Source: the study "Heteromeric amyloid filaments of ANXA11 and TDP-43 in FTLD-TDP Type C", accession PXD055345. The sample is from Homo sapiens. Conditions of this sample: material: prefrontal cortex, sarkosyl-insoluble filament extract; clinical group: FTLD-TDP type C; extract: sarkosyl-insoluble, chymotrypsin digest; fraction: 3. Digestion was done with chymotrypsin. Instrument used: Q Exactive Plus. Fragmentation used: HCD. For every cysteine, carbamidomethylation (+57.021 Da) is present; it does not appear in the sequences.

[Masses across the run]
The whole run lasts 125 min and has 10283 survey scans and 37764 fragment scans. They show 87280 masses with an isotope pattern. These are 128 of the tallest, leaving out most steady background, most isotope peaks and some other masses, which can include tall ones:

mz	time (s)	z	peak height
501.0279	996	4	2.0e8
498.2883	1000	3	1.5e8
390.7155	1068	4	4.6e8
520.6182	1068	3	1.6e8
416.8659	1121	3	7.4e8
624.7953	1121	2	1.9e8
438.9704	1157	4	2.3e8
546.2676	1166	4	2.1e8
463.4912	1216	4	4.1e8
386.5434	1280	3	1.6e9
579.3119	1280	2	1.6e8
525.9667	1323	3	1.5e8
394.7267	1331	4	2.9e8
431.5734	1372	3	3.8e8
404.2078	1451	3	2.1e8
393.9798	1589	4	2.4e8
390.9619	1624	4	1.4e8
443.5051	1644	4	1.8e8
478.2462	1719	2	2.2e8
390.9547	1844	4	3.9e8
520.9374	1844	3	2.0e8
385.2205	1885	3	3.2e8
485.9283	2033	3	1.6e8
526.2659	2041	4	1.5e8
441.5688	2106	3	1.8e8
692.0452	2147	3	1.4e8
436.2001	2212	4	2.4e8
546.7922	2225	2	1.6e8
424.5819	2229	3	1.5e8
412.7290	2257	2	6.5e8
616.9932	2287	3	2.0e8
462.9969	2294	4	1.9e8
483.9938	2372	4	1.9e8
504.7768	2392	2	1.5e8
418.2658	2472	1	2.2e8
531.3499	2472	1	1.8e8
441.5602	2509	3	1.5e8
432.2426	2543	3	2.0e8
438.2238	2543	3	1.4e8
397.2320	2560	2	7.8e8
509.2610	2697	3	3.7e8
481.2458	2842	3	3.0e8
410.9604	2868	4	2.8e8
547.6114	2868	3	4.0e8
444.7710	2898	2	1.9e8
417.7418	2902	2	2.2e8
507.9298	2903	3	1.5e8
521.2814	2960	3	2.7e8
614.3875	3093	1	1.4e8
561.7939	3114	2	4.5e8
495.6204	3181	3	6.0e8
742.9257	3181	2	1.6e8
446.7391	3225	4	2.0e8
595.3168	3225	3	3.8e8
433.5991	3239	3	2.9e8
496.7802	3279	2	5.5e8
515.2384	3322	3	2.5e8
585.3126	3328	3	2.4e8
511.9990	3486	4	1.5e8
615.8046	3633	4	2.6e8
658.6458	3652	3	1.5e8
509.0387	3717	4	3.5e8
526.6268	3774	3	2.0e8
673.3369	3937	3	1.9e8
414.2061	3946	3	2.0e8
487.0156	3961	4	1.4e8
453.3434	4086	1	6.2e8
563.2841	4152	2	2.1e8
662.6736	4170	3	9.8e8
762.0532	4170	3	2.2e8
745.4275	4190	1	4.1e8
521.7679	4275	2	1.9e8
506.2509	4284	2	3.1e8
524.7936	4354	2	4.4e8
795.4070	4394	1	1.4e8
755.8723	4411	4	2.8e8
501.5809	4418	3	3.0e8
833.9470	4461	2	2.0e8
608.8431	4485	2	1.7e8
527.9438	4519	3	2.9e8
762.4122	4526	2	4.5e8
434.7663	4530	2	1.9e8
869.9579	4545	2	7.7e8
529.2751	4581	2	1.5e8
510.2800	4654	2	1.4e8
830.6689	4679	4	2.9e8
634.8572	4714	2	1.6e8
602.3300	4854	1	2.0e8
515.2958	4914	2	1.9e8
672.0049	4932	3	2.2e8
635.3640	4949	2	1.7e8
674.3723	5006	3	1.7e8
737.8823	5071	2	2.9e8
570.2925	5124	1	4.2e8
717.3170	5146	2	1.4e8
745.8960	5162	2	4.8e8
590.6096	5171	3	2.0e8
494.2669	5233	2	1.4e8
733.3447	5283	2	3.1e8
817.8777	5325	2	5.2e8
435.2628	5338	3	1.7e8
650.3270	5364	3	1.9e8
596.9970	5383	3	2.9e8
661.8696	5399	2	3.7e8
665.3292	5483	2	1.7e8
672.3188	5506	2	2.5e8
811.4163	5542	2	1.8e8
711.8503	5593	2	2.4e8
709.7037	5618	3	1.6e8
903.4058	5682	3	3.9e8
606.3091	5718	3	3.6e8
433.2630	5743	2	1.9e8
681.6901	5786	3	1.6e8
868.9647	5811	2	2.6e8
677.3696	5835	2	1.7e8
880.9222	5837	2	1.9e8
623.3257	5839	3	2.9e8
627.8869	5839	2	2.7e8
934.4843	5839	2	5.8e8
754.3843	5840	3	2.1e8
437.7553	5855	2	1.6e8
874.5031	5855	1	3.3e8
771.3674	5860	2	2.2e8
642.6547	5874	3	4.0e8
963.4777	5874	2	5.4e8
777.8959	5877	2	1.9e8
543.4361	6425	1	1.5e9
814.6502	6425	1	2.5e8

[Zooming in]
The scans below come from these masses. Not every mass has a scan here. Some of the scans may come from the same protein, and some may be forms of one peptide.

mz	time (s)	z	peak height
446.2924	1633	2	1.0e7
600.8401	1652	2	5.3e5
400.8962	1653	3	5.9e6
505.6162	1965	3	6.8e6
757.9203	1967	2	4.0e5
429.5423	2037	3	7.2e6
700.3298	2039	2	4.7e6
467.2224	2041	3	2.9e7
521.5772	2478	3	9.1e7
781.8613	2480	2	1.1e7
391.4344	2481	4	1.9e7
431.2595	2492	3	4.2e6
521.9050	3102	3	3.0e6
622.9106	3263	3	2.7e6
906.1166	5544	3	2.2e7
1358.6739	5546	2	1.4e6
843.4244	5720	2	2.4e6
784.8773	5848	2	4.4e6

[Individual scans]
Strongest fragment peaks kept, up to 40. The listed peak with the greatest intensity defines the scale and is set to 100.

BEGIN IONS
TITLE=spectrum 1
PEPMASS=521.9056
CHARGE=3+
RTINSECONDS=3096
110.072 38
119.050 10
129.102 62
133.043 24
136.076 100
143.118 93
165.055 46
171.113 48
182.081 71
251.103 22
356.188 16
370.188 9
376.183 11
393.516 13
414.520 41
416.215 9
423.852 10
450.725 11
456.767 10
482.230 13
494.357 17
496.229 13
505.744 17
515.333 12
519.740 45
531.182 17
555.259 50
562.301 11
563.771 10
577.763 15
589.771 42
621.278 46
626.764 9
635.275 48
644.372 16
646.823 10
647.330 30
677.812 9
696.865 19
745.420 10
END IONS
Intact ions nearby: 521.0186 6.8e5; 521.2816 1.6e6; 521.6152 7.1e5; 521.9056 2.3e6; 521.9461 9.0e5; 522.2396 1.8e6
Assignments: y_1 = 182.08 | b_4 = 531.18 | b_8 2+ = 519.74 | b_9 2+ = 555.26 | b_10 2+ = 635.28 | b_10-NH3 2+ = 626.76 | a_2 = 251.10 | Imm-H = 110.07 | Imm-C(cam) = 133.04 | Imm-Y = 136.08
Sequence: N[+0.9840]YHDTRIHACLY, 80%; else another sequence or form, 20%
Source protein: Septin-11 (SEPTIN11, Q9NVA2), if the peptide is right

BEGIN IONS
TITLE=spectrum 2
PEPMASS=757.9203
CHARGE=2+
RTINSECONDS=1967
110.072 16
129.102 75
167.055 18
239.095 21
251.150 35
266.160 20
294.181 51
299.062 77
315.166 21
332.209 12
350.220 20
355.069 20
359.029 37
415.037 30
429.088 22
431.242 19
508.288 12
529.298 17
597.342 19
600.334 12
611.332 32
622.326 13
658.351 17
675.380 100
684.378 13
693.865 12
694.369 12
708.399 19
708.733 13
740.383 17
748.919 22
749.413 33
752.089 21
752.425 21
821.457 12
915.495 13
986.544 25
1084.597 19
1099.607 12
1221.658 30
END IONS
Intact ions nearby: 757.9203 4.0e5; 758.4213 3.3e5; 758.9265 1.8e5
Assignments: y_2 = 294.18 | y_3 = 431.24 | y_8 = 986.54 | y_11 2+ = 658.35 | y_12 2+ = 693.87 | b_3 = 315.17 | b_5 = 529.30 | b_6 = 600.33 | b_10 = 1084.60 | b_11 = 1221.66 | b_11 2+ = 611.33 | b_12 2+ = 675.38 | prec-H2O 2+ = 748.92 | prec-NH3 2+ = 749.41 | internal LH = 251.15 | internal HK = 266.16 | internal ELHK = 508.29 | Imm-H = 110.07 | y_12 2+ iso1 = 694.37
Sequence: KADTIAKNELHKF, 99%
Source protein: Septin-11 (SEPTIN11, Q9NVA2)

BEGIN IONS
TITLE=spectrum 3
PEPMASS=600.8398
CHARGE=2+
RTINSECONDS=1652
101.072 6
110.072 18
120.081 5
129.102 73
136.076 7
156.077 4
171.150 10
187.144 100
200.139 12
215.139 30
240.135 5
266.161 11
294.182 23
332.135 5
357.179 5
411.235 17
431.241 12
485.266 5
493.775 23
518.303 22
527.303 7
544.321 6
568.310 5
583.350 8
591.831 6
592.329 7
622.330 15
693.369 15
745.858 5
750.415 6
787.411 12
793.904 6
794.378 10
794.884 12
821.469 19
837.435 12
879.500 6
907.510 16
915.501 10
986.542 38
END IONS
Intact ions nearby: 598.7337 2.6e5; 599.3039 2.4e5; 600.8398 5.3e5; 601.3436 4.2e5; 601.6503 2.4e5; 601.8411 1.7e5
Compared with scan 2, the neutral mass is about 314.16 Da lighter. The peaks in common include scan 2's y_2, y_3 and y_8. Moved by the same mass, divided by the ion's charge: that scan's b_5 to 215.14 (b_2 here), b_11 to 907.51 (b_8 here), b_12 2+ to 518.30 (b_9 2+ here).
Assignments: y_2 = 294.18 | y_3 = 431.24 | y_4 = 544.32 | y_6 = 787.41 | y_7 = 915.50 | y_8 = 986.54 | y_8 2+ = 493.78 | b_2 = 215.14 | b_8 = 907.51 | b_9 2+ = 518.30 | y_4-NH3 = 527.30 | y_8-NH3 2+ = 485.27 | a_2 = 187.14 | a_8 = 879.50 | prec-H2O 2+ = 591.83 | prec-NH3 2+ = 592.33 | internal AK = 200.14 | internal HK = 266.16 | internal NEL = 357.18 | Imm-H = 110.07 | Imm-F = 120.08
Sequence: TIAKNELHKF, 99%
Source protein: Septin-11 (SEPTIN11, Q9NVA2)

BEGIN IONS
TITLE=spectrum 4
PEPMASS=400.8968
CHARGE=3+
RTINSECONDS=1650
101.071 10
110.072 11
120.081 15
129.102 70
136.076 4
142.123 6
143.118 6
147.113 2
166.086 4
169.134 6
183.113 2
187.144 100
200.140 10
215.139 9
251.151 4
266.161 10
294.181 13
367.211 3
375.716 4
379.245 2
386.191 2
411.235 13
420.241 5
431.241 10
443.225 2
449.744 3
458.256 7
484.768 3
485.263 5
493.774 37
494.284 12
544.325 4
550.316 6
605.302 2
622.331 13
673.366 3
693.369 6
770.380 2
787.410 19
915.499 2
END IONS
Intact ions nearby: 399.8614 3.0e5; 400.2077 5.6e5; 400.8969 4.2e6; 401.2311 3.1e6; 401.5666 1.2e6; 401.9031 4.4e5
The same neutral mass as scan 3, in a different charge state and at about the same time. Recurring here: scan 3's b_2, y_2, y_3, y_4, y_6, y_7 and y_8 2+.
Assignments: y_1 = 166.09 | y_2 = 294.18 | y_3 = 431.24 | y_4 = 544.33 | y_5 = 673.37 | y_6 = 787.41 | y_7 = 915.50 | y_7 2+ = 458.26 | y_8 2+ = 493.77 | y_9 2+ = 550.32 | y_9 3+ = 367.21 | b_2 = 215.14 | y_6-NH3 = 770.38 | y_7-NH3 2+ = 449.74 | y_8-H2O 2+ = 484.77 | y_8-NH3 2+ = 485.26 | a_2 = 187.14 | internal AK = 200.14 | internal LH = 251.15 | internal HK = 266.16 | internal LHK = 379.25 | internal AKNE = 443.23 | Imm-H = 110.07 | Imm-F = 120.08
Sequence: TIAKNELHKF, 99%
Source protein: Septin-11 (SEPTIN11, Q9NVA2)

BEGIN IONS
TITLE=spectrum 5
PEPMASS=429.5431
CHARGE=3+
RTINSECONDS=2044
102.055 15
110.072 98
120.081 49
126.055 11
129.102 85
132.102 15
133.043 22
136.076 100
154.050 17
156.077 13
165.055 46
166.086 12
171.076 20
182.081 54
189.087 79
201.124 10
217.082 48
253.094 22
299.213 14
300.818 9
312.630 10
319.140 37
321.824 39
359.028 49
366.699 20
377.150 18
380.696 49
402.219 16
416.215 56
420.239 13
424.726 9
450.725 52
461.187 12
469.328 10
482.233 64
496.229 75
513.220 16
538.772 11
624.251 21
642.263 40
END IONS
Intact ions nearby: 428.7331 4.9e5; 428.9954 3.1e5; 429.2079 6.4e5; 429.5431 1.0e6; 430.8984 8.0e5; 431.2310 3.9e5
Assignments: y_1 = 182.08 | b_2 = 253.09 | b_6 2+ = 380.70 | b_7 2+ = 416.22 | b_8 2+ = 496.23 | Imm-H = 110.07 | Imm-C(cam) = 133.04 | Imm-Y = 136.08
Sequence: HDTRIHACLY with an M+1 precursor, 99%
Source protein: Septin-11 (SEPTIN11, Q9NVA2)

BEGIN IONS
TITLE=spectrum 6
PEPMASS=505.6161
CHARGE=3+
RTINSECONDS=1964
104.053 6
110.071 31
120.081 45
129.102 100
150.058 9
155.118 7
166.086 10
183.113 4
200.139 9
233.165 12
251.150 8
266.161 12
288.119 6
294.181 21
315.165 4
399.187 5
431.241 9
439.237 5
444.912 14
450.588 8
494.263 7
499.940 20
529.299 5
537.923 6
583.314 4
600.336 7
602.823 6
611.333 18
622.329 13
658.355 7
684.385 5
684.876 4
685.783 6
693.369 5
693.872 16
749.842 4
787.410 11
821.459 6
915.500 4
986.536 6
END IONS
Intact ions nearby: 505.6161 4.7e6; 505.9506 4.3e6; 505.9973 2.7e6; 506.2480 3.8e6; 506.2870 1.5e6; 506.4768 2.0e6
The same neutral mass as scan 2, in a different charge state and at about the same time. The peaks in common include scan 2's b_5, b_6, b_11 2+, y_2, y_3, y_8, y_11 2+ and y_12 2+.
Assignments: y_1 = 166.09 | y_2 = 294.18 | y_3 = 431.24 | y_6 = 787.41 | y_7 = 915.50 | y_8 = 986.54 | y_11 2+ = 658.36 | y_11 3+ = 439.24 | y_12 2+ = 693.87 | b_2 = 200.14 | b_3 = 315.17 | b_5 = 529.30 | b_6 = 600.34 | b_11 2+ = 611.33 | b_2-NH3 = 183.11 | b_4-NH3 = 399.19 | b_6-NH3 = 583.31 | b_11-NH3 2+ = 602.82 | prec-NH3 3+ = 499.94 | internal LH = 251.15 | internal HK = 266.16 | internal ADT = 288.12 | Imm-H = 110.07 | Imm-F = 120.08
Sequence: KADTIAKNELHKF, 99%
Source protein: Septin-11 (SEPTIN11, Q9NVA2)

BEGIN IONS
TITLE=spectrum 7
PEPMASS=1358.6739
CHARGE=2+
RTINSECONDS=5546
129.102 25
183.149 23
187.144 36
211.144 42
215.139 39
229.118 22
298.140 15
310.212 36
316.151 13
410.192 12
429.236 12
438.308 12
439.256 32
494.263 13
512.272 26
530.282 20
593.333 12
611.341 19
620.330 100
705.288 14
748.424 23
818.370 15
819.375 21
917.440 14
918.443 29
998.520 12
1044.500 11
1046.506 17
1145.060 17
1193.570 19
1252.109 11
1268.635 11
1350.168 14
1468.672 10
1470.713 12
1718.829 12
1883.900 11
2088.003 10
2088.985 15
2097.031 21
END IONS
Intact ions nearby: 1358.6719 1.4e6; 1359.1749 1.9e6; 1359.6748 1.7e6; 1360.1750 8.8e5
Assignments: y_3 = 410.19 | y_5 = 620.33 | y_6 = 748.42 | y_8 = 998.52 | y_12 = 1470.71 | y_16 = 1883.90 | y_18 = 2088.00 | y_18 2+ = 1044.50 | b_2 = 215.14 | b_4 = 429.24 | b_5 = 530.28 | b_16 = 1718.83 | b_19 = 2097.03 | y_21-NH3 2+ = 1193.57 | b_5-H2O = 512.27 | b_6-H2O = 611.34 | a_2 = 187.14 | prec-NH3 2+ = 1350.17 | internal PI-CO = 183.15 | internal PI = 211.14 | internal VE = 229.12 | internal VDT-H2O = 298.14 | internal PIV = 310.21 | internal VDT = 316.15 | internal KPIV = 438.31 | internal PIVE = 439.26
Sequence: TIVDTVGFGDQINKDDSYKPIVEY, 90%
Source protein: Septin-11 (SEPTIN11, Q9NVA2)

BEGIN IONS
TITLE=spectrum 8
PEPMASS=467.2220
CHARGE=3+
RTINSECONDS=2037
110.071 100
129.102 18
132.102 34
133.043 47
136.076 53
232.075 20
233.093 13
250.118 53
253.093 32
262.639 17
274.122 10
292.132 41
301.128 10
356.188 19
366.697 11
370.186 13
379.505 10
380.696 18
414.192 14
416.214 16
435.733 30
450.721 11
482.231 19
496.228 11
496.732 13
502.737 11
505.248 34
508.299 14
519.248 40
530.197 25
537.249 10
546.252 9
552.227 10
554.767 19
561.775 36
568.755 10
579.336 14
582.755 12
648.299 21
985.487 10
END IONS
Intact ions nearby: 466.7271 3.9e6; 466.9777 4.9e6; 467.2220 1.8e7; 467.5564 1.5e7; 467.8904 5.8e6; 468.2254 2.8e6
Assignments: y_1 = 132.10 | y_2 = 292.13 | y_7 2+ = 435.73 | y_8 = 985.49 | y_9 2+ = 561.78 | b_4 = 530.20 | b_7 2+ = 450.72 | b_8 2+ = 519.25 | b_9 2+ = 554.77 | y_2-H2O = 274.12 | b_9-NH3 2+ = 546.25 | a_2 = 250.12 | internal AC = 232.08 | internal HD = 253.09 | internal YH = 301.13 | internal TRIH = 508.30 | Imm-H = 110.07 | Imm-C(cam) = 133.04 | Imm-Y = 136.08
Sequence: NYHDTRIHACL, 99%
Source protein: Septin-11 (SEPTIN11, Q9NVA2)

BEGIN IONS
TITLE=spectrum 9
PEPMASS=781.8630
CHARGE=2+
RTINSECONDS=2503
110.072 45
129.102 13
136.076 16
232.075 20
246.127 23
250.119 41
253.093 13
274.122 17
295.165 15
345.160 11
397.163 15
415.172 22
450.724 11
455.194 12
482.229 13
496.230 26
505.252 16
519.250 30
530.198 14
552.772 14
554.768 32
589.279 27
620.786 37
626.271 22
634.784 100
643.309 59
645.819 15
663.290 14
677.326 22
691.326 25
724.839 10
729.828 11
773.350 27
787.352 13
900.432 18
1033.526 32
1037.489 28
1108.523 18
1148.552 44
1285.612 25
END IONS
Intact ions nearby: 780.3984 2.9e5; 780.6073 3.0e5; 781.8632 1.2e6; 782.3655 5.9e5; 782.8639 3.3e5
Compared with scan 8, the neutral mass is about 163.07 Da heavier. Recurring here: that scan's b_4, b_7 2+, b_8 2+ and b_9 2+. Moved by the same mass, divided by the ion's charge: scan 8's y_1 to 295.17 (y_2 here), y_2 to 455.19 (y_3 here), y_8 to 1148.55 (y_9 here), y_9 2+ to 643.31 (y_10 2+ here).
Assignments: y_2 = 295.17 | y_3 = 455.19 | y_5 = 663.29 | y_8 = 1033.53 | y_9 = 1148.55 | y_10 = 1285.61 | y_10 2+ = 643.31 | y_11 2+ = 724.84 | b_3 = 415.17 | b_4 = 530.20 | b_6 = 787.35 | b_7 = 900.43 | b_7 2+ = 450.72 | b_8 = 1037.49 | b_8 2+ = 519.25 | b_9 = 1108.52 | b_9 2+ = 554.77 | b_10 2+ = 634.78 | b_11 2+ = 691.33 | b_3-H2O = 397.16 | b_10-NH3 2+ = 626.27 | a_2 = 250.12 | prec-NH3 2+ = 773.35 | internal AC = 232.08 | internal CL-CO = 246.13 | internal HD = 253.09 | internal CL = 274.12 | internal ACL = 345.16 | Imm-H = 110.07 | Imm-Y = 136.08
Sequence: NYHDTRIHACLY, 99%
Source protein: Septin-11 (SEPTIN11, Q9NVA2)

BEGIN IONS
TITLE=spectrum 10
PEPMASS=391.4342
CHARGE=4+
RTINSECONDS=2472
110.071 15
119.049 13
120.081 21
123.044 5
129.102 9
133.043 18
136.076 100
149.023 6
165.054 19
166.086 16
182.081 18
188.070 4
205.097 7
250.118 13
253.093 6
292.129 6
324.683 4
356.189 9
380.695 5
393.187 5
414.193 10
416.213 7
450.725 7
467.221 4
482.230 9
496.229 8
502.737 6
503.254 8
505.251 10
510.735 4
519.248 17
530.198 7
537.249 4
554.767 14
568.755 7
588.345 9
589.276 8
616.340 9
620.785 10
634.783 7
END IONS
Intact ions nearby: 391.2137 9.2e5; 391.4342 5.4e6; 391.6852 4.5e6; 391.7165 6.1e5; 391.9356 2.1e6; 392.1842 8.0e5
Same neutral mass as scan 9, at another charge. Recurring here: scan 9's b_4, b_8 2+, b_9 2+ and b_10 2+.
Assignments: y_1 = 182.08 | b_4 = 530.20 | b_8 2+ = 519.25 | b_9 2+ = 554.77 | b_10 2+ = 634.78 | b_8-NH3 2+ = 510.74 | a_2 = 250.12 | internal HD = 253.09 | Imm-H = 110.07 | Imm-C(cam) = 133.04 | Imm-Y = 136.08
Sequence: NYHDTRIHACLY, 99%
Source protein: Septin-11 (SEPTIN11, Q9NVA2)

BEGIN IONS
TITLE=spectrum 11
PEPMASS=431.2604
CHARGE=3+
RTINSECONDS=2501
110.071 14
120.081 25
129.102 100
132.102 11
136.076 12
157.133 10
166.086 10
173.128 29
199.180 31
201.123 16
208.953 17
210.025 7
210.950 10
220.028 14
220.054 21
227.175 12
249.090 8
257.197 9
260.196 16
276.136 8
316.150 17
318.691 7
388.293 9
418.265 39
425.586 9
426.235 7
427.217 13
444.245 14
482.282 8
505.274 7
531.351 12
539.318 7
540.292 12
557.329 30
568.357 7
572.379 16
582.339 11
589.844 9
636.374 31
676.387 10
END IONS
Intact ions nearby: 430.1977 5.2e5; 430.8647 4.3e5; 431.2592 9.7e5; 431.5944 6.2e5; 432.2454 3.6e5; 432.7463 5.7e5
Assignments: y_1 = 132.10 | y_2 = 260.20 | y_3 = 388.29 | y_5 = 636.37 | y_5 2+ = 318.69 | y_8 2+ = 482.28 | y_10 2+ = 582.34 | b_4 = 444.25 | b_5 = 557.33 | y_5-CH4SO = 572.38 | b_4-H2O = 426.24 | b_4-NH3 = 427.22 | b_5-H2O = 539.32 | prec-NH3 3+ = 425.59 | internal SLD = 316.15
Sequence: KSLDLVTM[+15.9949]KKL, 99%
Source protein: Septin-11 (SEPTIN11, Q9NVA2) (or a close relative)

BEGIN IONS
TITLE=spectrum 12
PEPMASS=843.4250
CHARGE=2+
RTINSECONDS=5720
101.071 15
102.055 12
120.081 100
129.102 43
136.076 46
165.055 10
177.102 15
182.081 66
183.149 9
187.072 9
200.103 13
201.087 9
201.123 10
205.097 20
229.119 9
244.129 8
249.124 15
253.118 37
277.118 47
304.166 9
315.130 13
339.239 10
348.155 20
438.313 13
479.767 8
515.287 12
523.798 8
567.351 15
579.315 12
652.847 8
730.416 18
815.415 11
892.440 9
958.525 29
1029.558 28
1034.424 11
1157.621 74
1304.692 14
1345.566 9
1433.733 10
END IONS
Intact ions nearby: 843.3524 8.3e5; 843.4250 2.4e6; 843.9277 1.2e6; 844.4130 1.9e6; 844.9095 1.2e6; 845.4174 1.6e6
Assignments: y_1 = 182.08 | y_2 = 253.12 | b_3 = 339.24 | b_4 = 438.31 | b_5 = 567.35 | b_6 = 730.42 | b_8 = 958.53 | b_8 2+ = 479.77 | b_9 = 1029.56 | b_9 2+ = 515.29 | b_10 = 1157.62 | b_10 2+ = 579.32 | b_11 = 1304.69 | b_11 2+ = 652.85 | b_12 = 1433.73 | internal DA = 187.07 | internal AQ = 200.10 | internal EA = 201.09 | internal VE-CO = 201.12 | internal VE = 229.12 | internal FE-CO = 249.12 | internal FE = 277.12 | internal DAQ = 315.13 | internal FEA = 348.16 | Imm-Q = 101.07 | Imm-E = 102.06 | Imm-F = 120.08 | Imm-Y = 136.08
Sequence: KPIVEYIDAQFEAY, 99%
Source protein: Septin-11 (SEPTIN11, Q9NVA2)

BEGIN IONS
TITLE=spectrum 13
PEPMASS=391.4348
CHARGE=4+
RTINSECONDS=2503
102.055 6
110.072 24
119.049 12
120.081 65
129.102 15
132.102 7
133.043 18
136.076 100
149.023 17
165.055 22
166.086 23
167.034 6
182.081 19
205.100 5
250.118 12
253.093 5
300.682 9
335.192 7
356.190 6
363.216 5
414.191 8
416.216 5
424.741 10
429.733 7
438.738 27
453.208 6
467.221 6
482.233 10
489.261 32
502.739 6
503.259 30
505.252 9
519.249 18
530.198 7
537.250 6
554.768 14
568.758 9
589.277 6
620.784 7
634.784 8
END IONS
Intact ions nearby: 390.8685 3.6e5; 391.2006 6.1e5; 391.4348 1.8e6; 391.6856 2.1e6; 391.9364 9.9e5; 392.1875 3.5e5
The same neutral mass as scan 9, in a different charge state and at about the same time. Shared peaks include scan 9's b_4, b_8 2+, b_9 2+ and b_10 2+.
Assignments: y_1 = 182.08 | b_4 = 530.20 | b_8 2+ = 519.25 | b_9 2+ = 554.77 | b_10 2+ = 634.78 | a_2 = 250.12 | Imm-H = 110.07 | Imm-C(cam) = 133.04 | Imm-Y = 136.08
Sequence: NYHDTRIHACLY, 90%
Source protein: Septin-11 (SEPTIN11, Q9NVA2)

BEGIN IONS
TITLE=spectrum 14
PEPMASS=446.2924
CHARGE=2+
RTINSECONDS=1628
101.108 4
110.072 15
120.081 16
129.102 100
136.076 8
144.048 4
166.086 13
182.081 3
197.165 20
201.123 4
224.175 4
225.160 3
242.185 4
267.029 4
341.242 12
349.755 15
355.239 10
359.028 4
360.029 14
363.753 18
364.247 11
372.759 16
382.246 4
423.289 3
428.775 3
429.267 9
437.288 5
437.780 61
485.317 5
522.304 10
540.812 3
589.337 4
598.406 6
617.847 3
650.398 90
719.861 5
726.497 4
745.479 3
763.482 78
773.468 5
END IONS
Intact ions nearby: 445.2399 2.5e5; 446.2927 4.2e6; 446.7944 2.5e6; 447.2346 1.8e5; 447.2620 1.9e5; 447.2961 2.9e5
Assignments: y_1 = 166.09 | y_4 = 522.30 | y_5 = 650.40 | y_6 = 763.48 | y_6 2+ = 382.25 | b_2 = 242.19 | b_6 = 726.50 | b_6 2+ = 363.75 | y_6-H2O = 745.48 | b_2-H2O = 224.18 | b_2-NH3 = 225.16 | b_6-NH3 2+ = 355.24 | a_1 = 101.11 | prec-H2O 2+ = 437.29 | prec-NH3 2+ = 437.78 | internal SL = 201.12 | internal IKRS = 485.32 | Imm-F = 120.08
Sequence: KIKRSLF, 99%
Source protein: Septin-11 (SEPTIN11, Q9NVA2) (or a close relative)

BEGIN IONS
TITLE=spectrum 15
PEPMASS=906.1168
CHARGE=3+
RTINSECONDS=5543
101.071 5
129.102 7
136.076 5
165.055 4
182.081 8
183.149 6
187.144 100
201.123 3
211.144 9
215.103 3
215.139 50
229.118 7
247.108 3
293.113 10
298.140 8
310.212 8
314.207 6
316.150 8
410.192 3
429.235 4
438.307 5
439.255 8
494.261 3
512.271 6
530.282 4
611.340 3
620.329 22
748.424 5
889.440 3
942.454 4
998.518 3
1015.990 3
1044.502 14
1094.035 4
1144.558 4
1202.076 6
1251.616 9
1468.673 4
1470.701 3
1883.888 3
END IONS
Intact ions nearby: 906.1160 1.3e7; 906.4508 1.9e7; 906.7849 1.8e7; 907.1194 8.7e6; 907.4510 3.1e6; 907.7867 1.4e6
Same neutral mass as scan 7, at another charge and at about the same time. Recurring here: that scan's b_5, y_3, y_5, y_6, y_8, y_12, y_16 and y_18 2+.
Assignments: y_1 = 182.08 | y_3 = 410.19 | y_5 = 620.33 | y_6 = 748.42 | y_8 = 998.52 | y_12 = 1470.70 | y_16 = 1883.89 | y_16 2+ = 942.45 | y_17 2+ = 1015.99 | y_18 2+ = 1044.50 | y_19 2+ = 1094.04 | y_20 2+ = 1144.56 | y_21 2+ = 1202.08 | y_22 2+ = 1251.62 | b_2 = 215.14 | b_3 = 314.21 | b_4 = 429.24 | b_5 = 530.28 | y_2-H2O = 293.11 | b_5-H2O = 512.27 | b_6-H2O = 611.34 | a_2 = 187.14 | internal PI-CO = 183.15 | internal TV = 201.12 | internal PI = 211.14 | internal VD = 215.10 | internal VE = 229.12 | internal VDT-H2O = 298.14 | internal PIV = 310.21 | internal VDT = 316.15 | internal KPIV = 438.31 | internal PIVE = 439.26 | Imm-Q = 101.07 | Imm-Y = 136.08
Sequence: TIVDTVGFGDQINKDDSYKPIVEY, 99%
Source protein: Septin-11 (SEPTIN11, Q9NVA2)

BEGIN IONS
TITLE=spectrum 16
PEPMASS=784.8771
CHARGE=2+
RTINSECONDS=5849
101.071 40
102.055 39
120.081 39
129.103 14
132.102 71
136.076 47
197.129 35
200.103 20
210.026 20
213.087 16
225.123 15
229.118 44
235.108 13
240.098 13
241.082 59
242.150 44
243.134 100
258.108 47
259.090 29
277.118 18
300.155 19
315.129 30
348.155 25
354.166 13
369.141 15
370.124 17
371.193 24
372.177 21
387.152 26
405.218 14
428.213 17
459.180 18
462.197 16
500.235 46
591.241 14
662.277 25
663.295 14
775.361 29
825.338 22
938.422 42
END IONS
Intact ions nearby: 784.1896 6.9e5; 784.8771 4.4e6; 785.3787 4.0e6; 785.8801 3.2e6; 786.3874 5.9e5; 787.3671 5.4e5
Assignments: y_1 = 132.10 | b_2 = 229.12 | b_3 = 300.16 | b_4 = 428.21 | b_7 = 775.36 | b_8 = 938.42 | y_2-H2O = 243.13 | y_3-H2O = 372.18 | y_4-H2O = 500.24 | internal AQ = 200.10 | internal AY = 235.11 | internal QE-H2O = 240.10 | internal EE-H2O = 241.08 | internal LQ = 242.15 | internal QE = 258.11 | internal EE = 259.09 | internal FE = 277.12 | internal DAQ = 315.13 | internal FEA = 348.16 | internal QEE-H2O = 369.14 | internal LQE = 371.19 | internal QEE = 387.15 | internal DAQF = 462.20 | Imm-Q = 101.07 | Imm-E = 102.06 | Imm-F = 120.08 | Imm-Y = 136.08
Sequence: IDAQFEAYLQEEL, 99%
Source protein: Septin-11 (SEPTIN11, Q9NVA2) (or a close relative)

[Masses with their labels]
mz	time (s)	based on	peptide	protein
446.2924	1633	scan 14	KIKRSLF	SEPTIN11 (or a close relative)
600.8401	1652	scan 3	TIAKNELHKF	SEPTIN11
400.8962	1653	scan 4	TIAKNELHKF	SEPTIN11
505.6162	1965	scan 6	KADTIAKNELHKF	SEPTIN11
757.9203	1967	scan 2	KADTIAKNELHKF	SEPTIN11
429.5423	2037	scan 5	HDTRIHACLY with an M+1 precursor	SEPTIN11
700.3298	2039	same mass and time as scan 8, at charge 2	NYHDTRIHACL	SEPTIN11
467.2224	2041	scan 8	NYHDTRIHACL	SEPTIN11
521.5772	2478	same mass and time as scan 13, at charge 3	NYHDTRIHACLY	SEPTIN11
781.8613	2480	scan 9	NYHDTRIHACLY	SEPTIN11
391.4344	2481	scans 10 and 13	NYHDTRIHACLY	SEPTIN11
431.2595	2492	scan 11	KSLDLVTM[+15.9949]KKL	SEPTIN11 (or a close relative)
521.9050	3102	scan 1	N[+0.9840]YHDTRIHACLY (uncertain)	SEPTIN11, if the peptide is right
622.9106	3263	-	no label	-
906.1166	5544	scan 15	TIVDTVGFGDQINKDDSYKPIVEY	SEPTIN11
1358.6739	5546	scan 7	TIVDTVGFGDQINKDDSYKPIVEY	SEPTIN11
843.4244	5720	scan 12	KPIVEYIDAQFEAY	SEPTIN11
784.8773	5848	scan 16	IDAQFEAYLQEEL	SEPTIN11 (or a close relative)

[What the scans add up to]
- Scans 2, 3, 4, 5, 6, 7, 8, 9, 10, 11, 12, 13, 14, 15 and 16: 10 peptides of Septin-11 (SEPTIN11, Q9NVA2). These scans cover residues 97-152, 162-172 and 184-196 of its 429 residues. 3 of the peptides could also come from a close relative. Scan 1 may belong here too.